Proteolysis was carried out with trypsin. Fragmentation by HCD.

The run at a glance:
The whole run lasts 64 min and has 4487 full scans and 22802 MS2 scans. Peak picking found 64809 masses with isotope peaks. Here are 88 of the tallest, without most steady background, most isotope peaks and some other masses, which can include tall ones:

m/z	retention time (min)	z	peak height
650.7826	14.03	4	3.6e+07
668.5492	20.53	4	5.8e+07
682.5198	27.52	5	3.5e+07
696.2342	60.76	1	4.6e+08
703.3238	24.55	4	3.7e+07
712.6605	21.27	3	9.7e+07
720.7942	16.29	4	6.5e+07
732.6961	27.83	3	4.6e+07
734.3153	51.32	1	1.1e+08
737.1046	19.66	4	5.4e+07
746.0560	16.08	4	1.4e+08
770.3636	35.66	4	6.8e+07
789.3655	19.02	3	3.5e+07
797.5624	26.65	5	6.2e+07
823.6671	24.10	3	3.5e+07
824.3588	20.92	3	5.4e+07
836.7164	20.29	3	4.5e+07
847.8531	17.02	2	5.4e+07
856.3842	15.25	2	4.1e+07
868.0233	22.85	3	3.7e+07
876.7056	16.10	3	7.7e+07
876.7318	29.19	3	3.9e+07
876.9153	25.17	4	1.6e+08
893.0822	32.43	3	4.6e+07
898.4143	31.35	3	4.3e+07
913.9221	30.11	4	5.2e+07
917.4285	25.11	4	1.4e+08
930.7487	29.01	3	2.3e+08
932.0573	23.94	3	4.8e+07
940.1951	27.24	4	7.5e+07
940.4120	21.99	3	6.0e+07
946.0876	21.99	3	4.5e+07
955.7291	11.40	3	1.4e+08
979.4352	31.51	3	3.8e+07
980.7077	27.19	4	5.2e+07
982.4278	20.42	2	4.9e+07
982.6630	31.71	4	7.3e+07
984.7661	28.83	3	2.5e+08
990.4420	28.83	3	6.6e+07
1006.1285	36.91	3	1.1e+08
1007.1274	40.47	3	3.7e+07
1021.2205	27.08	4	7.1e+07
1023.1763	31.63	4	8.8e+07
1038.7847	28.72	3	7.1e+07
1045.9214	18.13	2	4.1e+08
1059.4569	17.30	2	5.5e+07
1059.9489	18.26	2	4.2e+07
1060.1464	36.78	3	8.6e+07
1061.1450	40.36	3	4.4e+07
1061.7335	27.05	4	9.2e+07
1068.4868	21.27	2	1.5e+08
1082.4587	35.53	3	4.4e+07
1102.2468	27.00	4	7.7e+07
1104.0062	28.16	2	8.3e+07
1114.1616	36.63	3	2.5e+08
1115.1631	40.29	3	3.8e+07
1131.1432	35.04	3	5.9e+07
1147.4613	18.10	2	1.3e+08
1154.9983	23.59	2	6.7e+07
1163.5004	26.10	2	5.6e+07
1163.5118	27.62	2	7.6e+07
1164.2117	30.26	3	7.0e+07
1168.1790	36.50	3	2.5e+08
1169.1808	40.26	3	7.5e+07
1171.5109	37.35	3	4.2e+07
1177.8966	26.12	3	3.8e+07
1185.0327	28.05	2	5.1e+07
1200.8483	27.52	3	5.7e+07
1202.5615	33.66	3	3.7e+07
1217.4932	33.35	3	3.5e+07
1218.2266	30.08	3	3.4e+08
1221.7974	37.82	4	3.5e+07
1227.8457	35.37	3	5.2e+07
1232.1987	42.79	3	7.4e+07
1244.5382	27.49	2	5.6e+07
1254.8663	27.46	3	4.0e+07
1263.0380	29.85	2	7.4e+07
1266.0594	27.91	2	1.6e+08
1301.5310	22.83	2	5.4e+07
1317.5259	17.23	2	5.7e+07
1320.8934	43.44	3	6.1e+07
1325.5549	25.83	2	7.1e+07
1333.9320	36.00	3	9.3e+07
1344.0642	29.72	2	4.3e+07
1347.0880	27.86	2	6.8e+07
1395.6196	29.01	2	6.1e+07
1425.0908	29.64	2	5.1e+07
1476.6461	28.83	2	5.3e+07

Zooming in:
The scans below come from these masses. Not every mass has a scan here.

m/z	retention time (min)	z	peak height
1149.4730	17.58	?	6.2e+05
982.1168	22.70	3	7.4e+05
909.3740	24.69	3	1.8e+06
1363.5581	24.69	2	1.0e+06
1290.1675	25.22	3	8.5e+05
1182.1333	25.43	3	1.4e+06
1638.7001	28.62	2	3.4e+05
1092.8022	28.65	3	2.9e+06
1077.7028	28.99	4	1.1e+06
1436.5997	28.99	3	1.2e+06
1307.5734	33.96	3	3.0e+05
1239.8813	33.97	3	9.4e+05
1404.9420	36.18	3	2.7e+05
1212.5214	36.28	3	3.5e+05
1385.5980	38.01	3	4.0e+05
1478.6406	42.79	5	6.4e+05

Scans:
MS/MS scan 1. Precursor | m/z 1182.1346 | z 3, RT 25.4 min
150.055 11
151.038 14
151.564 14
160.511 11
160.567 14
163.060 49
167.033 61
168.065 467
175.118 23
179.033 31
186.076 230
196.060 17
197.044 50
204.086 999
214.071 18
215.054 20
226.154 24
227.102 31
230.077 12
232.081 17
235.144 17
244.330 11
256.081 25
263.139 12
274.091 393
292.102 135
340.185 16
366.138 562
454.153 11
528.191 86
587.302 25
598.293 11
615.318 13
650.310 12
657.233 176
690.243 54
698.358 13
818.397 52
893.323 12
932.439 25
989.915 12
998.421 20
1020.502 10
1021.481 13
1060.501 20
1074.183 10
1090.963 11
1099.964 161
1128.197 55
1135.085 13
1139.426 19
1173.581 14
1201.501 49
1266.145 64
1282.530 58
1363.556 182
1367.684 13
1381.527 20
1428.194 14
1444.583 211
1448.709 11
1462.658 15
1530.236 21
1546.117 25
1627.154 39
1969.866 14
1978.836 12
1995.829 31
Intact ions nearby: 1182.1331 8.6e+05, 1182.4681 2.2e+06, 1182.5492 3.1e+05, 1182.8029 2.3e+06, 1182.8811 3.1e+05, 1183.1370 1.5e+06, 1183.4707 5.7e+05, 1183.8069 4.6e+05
Ions assigned: [(175.118, "y1 +R"), (615.318, "y6"), (230.077, "b2 +ND"), (1139.426, "b10"), (1381.527, "b12 +QN"), (598.293, "y6-NH3"), (168.065, "HexNAc-2H2O oxonium"), (186.076, "HexNAc-H2O oxonium"), (204.086, "HexNAc oxonium"), (274.091, "NeuAc-H2O oxonium"), (292.102, "NeuAc oxonium"), (366.138, "HexHexNAc oxonium"), (528.191, "Hex2HexNAc oxonium"), (657.233, "HexHexNAcNeuAc oxonium"), (998.421, "Y0++"), (1099.964, "Y1++"), (1201.501, "Y2++"), (1282.530, "Y3++"), (1363.556, "Y4++"), (1444.583, "Y5++"), (1995.829, "Y0")]
What it could be: {"NDAGSYEC(+57.02)EIQNPASAN(+1548.54)R": 0.90}

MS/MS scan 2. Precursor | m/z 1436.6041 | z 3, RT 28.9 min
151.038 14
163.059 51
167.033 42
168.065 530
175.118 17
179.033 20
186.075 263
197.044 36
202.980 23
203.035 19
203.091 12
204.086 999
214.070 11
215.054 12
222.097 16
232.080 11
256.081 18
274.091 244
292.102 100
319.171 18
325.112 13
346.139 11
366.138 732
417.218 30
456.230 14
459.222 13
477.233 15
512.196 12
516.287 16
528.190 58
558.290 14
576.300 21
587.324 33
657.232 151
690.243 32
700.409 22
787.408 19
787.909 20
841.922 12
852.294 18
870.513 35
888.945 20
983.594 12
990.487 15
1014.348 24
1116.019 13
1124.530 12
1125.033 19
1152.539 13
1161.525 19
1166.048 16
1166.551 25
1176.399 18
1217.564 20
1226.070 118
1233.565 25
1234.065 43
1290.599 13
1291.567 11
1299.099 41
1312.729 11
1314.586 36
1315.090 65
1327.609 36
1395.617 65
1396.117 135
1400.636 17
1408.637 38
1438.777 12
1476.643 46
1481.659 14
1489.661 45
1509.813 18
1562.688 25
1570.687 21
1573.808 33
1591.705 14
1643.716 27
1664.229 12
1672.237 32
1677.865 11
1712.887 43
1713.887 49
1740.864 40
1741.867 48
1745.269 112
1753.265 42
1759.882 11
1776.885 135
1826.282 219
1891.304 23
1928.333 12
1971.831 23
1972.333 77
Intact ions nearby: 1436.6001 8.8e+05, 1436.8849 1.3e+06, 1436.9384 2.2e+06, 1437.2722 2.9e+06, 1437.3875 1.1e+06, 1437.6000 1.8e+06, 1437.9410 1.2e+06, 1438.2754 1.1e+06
Ions assigned: [(175.118, "y1 +R"), (417.218, "y3 +NQ"), (516.287, "y4 +V"), (587.324, "y5 +A"), (700.409, "y6 +L"), (870.513, "y8 +GL"), (983.594, "y9 +L"), (1312.729, "y12 +SNQ"), (168.065, "HexNAc-2H2O oxonium"), (186.075, "HexNAc-H2O oxonium"), (204.086, "HexNAc oxonium"), (274.091, "NeuAc-H2O oxonium"), (292.102, "NeuAc oxonium"), (366.138, "HexHexNAc oxonium"), (512.196, "HexHexNAcFuc oxonium"), (528.190, "Hex2HexNAc oxonium"), (657.232, "HexHexNAcNeuAc oxonium"), (787.408, "Y0++"), (888.945, "Y1++"), (990.487, "Y2++"), (1152.539, "Y4++"), (1233.565, "Y5++"), (1573.808, "Y0"), (1776.885, "Y1"), (787.909, "Y0++ M+1"), (1234.065, "Y5++ M+1")]
What it could be: {"NM(+15.99)SNQLGLLAVNQR with an N-glycan of about 2733 Da, composition not settled, taking the precursor as the M+1 isotope peak": 0.90}

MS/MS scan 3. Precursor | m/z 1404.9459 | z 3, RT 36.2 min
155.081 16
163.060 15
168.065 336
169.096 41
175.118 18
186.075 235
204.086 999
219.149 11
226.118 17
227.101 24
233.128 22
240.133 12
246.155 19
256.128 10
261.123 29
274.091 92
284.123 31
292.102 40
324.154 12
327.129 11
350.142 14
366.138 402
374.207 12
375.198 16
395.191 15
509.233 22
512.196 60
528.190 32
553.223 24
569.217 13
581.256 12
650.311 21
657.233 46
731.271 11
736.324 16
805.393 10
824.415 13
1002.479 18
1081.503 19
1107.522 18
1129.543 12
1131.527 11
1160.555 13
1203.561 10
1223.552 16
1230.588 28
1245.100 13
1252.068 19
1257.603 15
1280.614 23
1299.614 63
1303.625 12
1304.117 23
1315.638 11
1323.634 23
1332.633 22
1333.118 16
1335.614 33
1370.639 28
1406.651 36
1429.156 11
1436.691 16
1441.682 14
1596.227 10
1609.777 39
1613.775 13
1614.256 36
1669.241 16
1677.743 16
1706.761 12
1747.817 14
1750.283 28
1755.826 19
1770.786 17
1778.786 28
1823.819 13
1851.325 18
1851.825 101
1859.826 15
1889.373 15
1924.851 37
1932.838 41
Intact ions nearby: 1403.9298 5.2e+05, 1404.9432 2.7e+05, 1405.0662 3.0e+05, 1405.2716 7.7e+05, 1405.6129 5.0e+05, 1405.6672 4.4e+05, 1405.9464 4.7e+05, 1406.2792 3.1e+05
Ions assigned: none
What it could be: no confident match

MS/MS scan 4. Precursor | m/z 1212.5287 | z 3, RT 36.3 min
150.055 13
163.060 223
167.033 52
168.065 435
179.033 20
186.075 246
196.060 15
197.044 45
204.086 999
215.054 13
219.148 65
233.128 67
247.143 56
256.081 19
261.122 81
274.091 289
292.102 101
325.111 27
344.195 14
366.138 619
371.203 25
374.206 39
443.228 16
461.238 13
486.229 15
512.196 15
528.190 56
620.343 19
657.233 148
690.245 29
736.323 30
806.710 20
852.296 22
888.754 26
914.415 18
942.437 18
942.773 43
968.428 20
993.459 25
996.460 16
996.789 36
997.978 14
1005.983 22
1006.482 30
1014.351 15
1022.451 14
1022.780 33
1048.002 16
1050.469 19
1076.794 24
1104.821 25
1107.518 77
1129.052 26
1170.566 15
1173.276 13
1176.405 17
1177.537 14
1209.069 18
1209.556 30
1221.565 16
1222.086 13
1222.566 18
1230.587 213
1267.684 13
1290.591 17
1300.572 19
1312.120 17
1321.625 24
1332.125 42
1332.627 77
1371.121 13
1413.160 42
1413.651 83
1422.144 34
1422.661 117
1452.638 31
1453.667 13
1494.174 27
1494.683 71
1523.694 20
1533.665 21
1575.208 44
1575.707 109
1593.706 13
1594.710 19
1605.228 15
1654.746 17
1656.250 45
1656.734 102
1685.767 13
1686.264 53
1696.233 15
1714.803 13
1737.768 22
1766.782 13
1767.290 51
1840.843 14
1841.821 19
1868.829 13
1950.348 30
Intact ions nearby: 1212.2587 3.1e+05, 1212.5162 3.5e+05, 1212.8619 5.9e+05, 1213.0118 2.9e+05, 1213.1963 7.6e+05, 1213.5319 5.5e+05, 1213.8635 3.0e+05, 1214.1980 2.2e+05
Ions assigned: [(371.203, "y3 +HSK"), (486.229, "y4 +D"), (736.323, "y6 +SY"), (993.459, "y9 +GSL"), (1005.983, "y18++"), (247.143, "b2 +VF"), (344.195, "b3 +P"), (620.343, "b5 +YI"), (219.148, "a2"), (168.065, "HexNAc-2H2O oxonium"), (186.075, "HexNAc-H2O oxonium"), (204.086, "HexNAc oxonium"), (366.138, "HexHexNAc oxonium"), (528.190, "Hex2HexNAc oxonium"), (942.437, "Y3+++"), (996.460, "Y4+++"), (1050.469, "Y5+++"), (1129.052, "Y0++"), (1230.587, "Y1++"), (1332.125, "Y2++"), (1413.160, "Y3++"), (1494.174, "Y4++"), (1575.208, "Y5++"), (233.128, "internal PY-CO"), (261.122, "internal PY"), (374.206, "internal PYI"), (461.238, "internal PYIS"), (942.773, "Y3+++ M+1"), (996.789, "Y4+++ M+1"), (1006.482, "y18++ M+1"), (1332.627, "Y2++ M+1"), (1413.651, "Y3++ M+1"), (1494.683, "Y4++ M+1"), (1575.707, "Y5++ M+1")]
What it could be: {"VFPYISVMVNNGSLSYDHSK carrying about 1378 Da of N-glycan of unsettled composition": 0.90}

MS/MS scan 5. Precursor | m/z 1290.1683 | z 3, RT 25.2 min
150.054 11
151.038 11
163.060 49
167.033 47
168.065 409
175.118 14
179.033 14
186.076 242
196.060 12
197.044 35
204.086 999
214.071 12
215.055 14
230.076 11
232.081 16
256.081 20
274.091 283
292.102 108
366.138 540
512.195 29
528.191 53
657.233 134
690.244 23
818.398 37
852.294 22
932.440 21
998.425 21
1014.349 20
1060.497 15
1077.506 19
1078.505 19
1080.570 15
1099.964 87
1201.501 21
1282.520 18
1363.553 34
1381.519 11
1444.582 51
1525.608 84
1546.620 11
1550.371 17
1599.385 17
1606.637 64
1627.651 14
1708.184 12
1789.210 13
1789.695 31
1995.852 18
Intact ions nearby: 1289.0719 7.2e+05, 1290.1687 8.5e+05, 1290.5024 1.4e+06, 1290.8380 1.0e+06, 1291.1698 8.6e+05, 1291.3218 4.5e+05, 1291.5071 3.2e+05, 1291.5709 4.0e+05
Ions assigned: none
What it could be: unassigned

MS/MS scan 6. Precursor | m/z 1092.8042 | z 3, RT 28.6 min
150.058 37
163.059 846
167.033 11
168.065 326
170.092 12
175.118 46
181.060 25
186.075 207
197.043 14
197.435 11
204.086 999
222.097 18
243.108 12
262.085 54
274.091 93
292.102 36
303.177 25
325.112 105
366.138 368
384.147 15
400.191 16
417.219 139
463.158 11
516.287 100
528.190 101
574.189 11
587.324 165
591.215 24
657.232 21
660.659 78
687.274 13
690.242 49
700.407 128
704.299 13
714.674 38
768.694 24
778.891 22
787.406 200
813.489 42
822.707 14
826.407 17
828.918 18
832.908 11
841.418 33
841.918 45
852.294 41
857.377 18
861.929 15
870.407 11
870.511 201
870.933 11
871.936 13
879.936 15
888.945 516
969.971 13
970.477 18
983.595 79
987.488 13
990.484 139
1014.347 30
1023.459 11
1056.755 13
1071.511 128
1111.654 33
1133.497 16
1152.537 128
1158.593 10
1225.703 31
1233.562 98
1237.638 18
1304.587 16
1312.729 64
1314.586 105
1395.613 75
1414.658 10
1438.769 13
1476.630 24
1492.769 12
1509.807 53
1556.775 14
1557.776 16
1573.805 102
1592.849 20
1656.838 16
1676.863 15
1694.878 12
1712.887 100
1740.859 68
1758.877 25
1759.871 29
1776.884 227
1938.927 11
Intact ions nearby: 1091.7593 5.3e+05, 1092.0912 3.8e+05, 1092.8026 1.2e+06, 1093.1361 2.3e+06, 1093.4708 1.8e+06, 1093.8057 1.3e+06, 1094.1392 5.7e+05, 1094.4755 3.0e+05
Ions assigned: [(175.118, "y1 +R"), (303.177, "y2 +Q"), (417.219, "y3 +N"), (516.287, "y4 +V"), (587.324, "y5 +A"), (700.407, "y6 +L"), (813.489, "y7 +L"), (870.511, "y8 +G"), (983.595, "y9 +L"), (1111.654, "y10 +Q"), (1225.703, "y11 +N"), (1312.729, "y12 +S"), (262.085, "b2 +NM(+15.99)"), (463.158, "b4 +SN"), (591.215, "b5 +Q"), (704.299, "b6 +L"), (987.488, "b9 +GLL"), (400.191, "y3-NH3"), (574.189, "b5-NH3"), (687.274, "b6-NH3"), (857.377, "b8-NH3"), (168.065, "HexNAc-2H2O oxonium"), (186.075, "HexNAc-H2O oxonium"), (204.086, "HexNAc oxonium"), (366.138, "HexHexNAc oxonium"), (528.190, "Hex2HexNAc oxonium"), (660.659, "Y2+++"), (714.674, "Y3+++"), (768.694, "Y4+++"), (787.406, "Y0++"), (822.707, "Y5+++"), (888.945, "Y1++"), (990.484, "Y2++"), (1071.511, "Y3++"), (1152.537, "Y4++"), (1233.562, "Y5++"), (1573.805, "Y0"), (1776.884, "Y1"), (243.108, "internal NQ")]
What it could be: {"NM(+15.99)SNQLGLLAVNQR carrying about 1703 Da of N-glycan of unsettled composition": 0.90}

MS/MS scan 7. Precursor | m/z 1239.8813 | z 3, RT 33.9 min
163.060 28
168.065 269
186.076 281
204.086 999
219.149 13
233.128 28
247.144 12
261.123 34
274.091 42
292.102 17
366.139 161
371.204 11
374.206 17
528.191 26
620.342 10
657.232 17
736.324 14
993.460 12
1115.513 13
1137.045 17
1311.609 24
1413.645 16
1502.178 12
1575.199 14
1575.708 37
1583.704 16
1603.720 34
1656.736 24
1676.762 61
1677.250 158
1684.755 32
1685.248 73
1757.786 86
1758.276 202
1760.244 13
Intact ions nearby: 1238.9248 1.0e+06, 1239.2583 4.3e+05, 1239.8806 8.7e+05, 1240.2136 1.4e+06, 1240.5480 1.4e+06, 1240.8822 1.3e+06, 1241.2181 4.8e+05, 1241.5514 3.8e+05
Ions assigned: [(371.204, "y3 +HSK"), (736.324, "y6 +SYD"), (993.460, "y9 +GSL"), (247.144, "b2 +VF"), (620.342, "b5 +PYI"), (219.149, "a2"), (168.065, "HexNAc-2H2O oxonium"), (186.076, "HexNAc-H2O oxonium"), (204.086, "HexNAc oxonium"), (366.139, "HexHexNAc oxonium"), (528.191, "Hex2HexNAc oxonium"), (1137.045, "Y0++"), (1311.609, "Y1+Fuc++"), (1502.178, "Y4++"), (233.128, "internal PY-CO"), (261.123, "internal PY"), (374.206, "internal PYI")]
What it could be: {"VFPYISVM(+15.99)VNNGSLSYDHSK with an N-glycan of about 1445 Da, composition not settled": 0.90}

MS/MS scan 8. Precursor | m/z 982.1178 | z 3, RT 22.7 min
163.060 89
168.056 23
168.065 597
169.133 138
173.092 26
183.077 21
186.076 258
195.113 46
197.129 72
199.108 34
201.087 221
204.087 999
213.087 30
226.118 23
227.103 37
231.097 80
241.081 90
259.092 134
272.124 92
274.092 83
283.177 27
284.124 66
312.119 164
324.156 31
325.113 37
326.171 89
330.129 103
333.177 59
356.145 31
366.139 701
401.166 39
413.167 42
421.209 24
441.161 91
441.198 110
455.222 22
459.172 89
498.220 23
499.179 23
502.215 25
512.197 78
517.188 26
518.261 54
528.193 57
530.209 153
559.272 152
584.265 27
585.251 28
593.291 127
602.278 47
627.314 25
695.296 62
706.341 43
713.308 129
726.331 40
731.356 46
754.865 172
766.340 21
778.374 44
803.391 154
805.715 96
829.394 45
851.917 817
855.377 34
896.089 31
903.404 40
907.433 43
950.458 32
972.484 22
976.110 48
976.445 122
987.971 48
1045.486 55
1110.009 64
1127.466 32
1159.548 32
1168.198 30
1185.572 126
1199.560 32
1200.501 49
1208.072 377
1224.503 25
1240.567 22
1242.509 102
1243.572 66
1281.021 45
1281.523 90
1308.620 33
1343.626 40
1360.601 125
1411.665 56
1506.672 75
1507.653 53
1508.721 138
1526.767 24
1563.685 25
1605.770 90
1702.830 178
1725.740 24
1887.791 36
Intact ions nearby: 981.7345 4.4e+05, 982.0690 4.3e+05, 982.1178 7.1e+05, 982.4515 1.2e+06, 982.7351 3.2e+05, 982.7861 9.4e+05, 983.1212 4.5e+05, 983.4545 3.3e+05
Ions assigned: [(333.177, "y3 +GEK"), (559.272, "y5 +PE"), (731.356, "y7 +AT"), (903.404, "y9 +GD"), (1185.572, "y11 +PK(+57.02)"), (593.291, "y11++"), (1411.665, "y13 +PE"), (706.341, "y13++"), (1508.721, "y14 +P"), (754.865, "y14++"), (1605.770, "y15 +P"), (803.391, "y15++"), (1702.830, "y16 +P"), (851.917, "y16++"), (987.971, "y19++ +GSQ"), (1045.486, "y20++ +D"), (1110.009, "y21++ +E"), (1159.548, "y22++ +V"), (1208.072, "y23++ +P"), (1343.626, "y26++ +AEA"), (896.089, "y26+++"), (259.092, "b2 +EE"), (330.129, "b3 +A"), (459.172, "b4 +E"), (530.209, "b5 +A"), (726.331, "b7 +PV"), (855.377, "b8 +E"), (1242.509, "b12"), (907.433, "y17-NH3++"), (950.458, "y18-H2O++"), (1199.560, "y23-NH3++"), (241.081, "b2-H2O"), (312.119, "b3-H2O"), (441.161, "b4-H2O"), (512.197, "b5-H2O"), (1224.503, "b12-H2O"), (231.097, "a2"), (502.215, "a5"), (976.110, "parent-H2O+++"), (976.445, "parent-NH3+++"), (169.133, "internal PV-CO"), (173.092, "internal AT"), (183.077, "internal EA-H2O"), (195.113, "internal PP"), (197.129, "internal PV"), (199.108, "internal TP"), (201.087, "internal EA"), (226.118, "internal QP"), (227.103, "internal PE"), (272.124, "internal AEA"), (283.177, "internal PK(+57.02)"), (284.124, "internal PEG"), (324.156, "internal PPE"), (326.171, "internal PVE"), (401.166, "internal EAEA"), (413.167, "internal PEGE"), (421.209, "internal PPPE"), (441.198, "internal PVED"), (455.222, "internal PK(+57.02)GD"), (498.220, "internal PVEDG"), (518.261, "internal PPPPE"), (585.251, "internal PVEDGS")]
What it could be: {"EEAEAPVEDGSQPPPPEPK(+57.02)GDATPEGEK": 0.70, "EEAEAPVEDGSQPPPPEPKGD(+57.02)ATPEGEK": 0.05}

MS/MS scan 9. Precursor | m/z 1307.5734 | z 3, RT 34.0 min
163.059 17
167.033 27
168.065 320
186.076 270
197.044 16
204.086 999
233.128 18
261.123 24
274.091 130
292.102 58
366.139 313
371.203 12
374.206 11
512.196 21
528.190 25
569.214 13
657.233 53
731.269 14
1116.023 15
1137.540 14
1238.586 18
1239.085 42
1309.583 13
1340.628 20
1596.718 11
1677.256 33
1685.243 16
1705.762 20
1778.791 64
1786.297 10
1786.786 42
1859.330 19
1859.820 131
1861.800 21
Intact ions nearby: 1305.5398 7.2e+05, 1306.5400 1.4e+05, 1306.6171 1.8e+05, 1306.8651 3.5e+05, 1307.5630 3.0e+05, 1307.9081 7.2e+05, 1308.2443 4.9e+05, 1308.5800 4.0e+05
Ions assigned: none
What it could be: unidentified

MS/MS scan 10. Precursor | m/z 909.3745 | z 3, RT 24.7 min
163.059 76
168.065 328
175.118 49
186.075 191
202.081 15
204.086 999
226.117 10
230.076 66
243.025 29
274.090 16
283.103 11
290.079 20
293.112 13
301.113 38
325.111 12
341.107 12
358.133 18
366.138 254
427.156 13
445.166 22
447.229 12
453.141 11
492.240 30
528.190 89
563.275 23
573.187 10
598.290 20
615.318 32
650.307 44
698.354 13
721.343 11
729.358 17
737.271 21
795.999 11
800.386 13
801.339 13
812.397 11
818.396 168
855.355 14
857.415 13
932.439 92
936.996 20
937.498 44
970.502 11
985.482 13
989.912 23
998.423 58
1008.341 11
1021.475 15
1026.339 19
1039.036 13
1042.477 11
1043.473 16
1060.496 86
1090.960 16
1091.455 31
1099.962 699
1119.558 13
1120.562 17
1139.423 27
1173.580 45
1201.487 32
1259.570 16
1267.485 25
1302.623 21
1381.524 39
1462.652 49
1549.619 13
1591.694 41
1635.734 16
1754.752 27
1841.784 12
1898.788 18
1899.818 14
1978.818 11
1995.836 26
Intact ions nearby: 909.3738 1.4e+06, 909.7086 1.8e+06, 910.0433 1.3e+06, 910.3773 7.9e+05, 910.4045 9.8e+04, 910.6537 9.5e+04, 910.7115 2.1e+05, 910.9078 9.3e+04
Ions assigned: [(175.118, "y1 +R"), (447.229, "y4 +SAN"), (615.318, "y6 +PA"), (729.358, "y7 +N"), (857.415, "y8 +Q"), (970.502, "y9 +I"), (1259.570, "y11 +C(+57.02)E"), (230.076, "b2 +ND"), (301.113, "b3 +A"), (358.133, "b4 +G"), (445.166, "b5 +S"), (737.271, "b7 +YE"), (1026.339, "b9 +C(+57.02)E"), (1139.423, "b10 +I"), (1267.485, "b11 +Q"), (1381.524, "b12 +N"), (1549.619, "b14 +PA"), (598.290, "y6-NH3"), (283.103, "b3-H2O"), (341.107, "b4-NH3"), (427.156, "b5-H2O"), (1008.341, "b9-H2O"), (202.081, "a2"), (168.065, "HexNAc-2H2O oxonium"), (186.075, "HexNAc-H2O oxonium"), (204.086, "HexNAc oxonium"), (366.138, "HexHexNAc oxonium"), (528.190, "Hex2HexNAc oxonium"), (801.339, "Y2+++"), (855.355, "Y3+++"), (998.423, "Y0++"), (1099.962, "Y1++"), (1995.836, "Y0"), (290.079, "internal EC(+57.02)"), (293.112, "internal YE"), (453.141, "internal YEC(+57.02)")]
What it could be: {"NDAGSYEC(+57.02)EIQNPASAN(+730.26)R": 0.90}

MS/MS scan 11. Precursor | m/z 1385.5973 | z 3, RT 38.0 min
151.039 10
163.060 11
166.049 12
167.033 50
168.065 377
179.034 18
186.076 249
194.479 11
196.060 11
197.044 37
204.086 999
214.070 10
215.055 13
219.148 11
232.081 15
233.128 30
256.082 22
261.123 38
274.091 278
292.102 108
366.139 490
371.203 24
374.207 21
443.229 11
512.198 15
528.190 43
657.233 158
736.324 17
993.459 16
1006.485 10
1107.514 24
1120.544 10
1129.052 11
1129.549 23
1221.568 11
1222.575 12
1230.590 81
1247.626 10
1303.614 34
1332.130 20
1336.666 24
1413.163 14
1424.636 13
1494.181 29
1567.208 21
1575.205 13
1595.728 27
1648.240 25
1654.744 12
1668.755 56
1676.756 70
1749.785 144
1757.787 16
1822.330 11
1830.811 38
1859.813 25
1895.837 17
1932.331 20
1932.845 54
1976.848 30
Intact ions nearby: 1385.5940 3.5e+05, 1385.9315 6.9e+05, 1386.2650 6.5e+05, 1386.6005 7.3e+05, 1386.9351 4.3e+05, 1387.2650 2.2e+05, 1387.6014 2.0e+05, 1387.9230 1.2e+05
Ions assigned: [(371.203, "y3 +HSK"), (736.324, "y6 +SYD"), (993.459, "y9 +GSL"), (1107.514, "y10 +N"), (1221.568, "y11 +N"), (1303.614, "y12-NH3"), (1247.626, "b11-NH3"), (219.148, "a2"), (168.065, "HexNAc-2H2O oxonium"), (186.076, "HexNAc-H2O oxonium"), (204.086, "HexNAc oxonium"), (274.091, "NeuAc-H2O oxonium"), (292.102, "NeuAc oxonium"), (366.139, "HexHexNAc oxonium"), (512.198, "HexHexNAcFuc oxonium"), (528.190, "Hex2HexNAc oxonium"), (657.233, "HexHexNAcNeuAc oxonium"), (1129.052, "Y0++"), (1230.590, "Y1++"), (1332.130, "Y2++"), (1413.163, "Y3++"), (1494.181, "Y4++"), (1575.205, "Y5++"), (233.128, "internal PY-CO"), (261.123, "internal PY"), (374.207, "internal PYI"), (1129.549, "Y0++ M+1"), (1222.575, "y11 M+1")]
What it could be: {"VFPYISVMVNN(+1897.68)GSLSYDHSK": 0.90}

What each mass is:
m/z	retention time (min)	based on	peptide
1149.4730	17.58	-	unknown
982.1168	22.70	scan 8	EEAEAPVEDGSQPPPPEPK(+57.02)GDATPEGEK (uncertain)
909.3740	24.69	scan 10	NDAGSYEC(+57.02)EIQNPASAN(+730.26)R
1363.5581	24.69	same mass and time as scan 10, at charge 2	NDAGSYEC(+57.02)EIQNPASAN(+730.26)R
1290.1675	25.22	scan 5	unknown
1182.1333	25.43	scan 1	NDAGSYEC(+57.02)EIQNPASAN(+1548.54)R
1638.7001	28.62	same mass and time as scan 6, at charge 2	NM(+15.99)SNQLGLLAVNQR, glycosylated (about 1703 Da of glycan, composition uncertain)
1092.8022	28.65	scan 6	NM(+15.99)SNQLGLLAVNQR carrying about 1703 Da of N-glycan of unsettled composition
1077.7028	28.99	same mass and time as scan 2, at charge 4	NM(+15.99)SNQLGLLAVNQR carrying about 2733 Da of N-glycan of unsettled composition, taking the precursor as the M+1 isotope peak
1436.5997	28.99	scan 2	NM(+15.99)SNQLGLLAVNQR carrying about 2733 Da of N-glycan of unsettled composition, taking the precursor as the M+1 isotope peak
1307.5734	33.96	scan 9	unknown
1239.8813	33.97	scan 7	VFPYISVM(+15.99)VNNGSLSYDHSK with an N-glycan of about 1445 Da, composition not settled
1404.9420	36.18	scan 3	unknown
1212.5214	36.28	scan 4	VFPYISVMVNNGSLSYDHSK with an N-glycan of about 1378 Da, composition not settled
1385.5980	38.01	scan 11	VFPYISVMVNN(+1897.68)GSLSYDHSK
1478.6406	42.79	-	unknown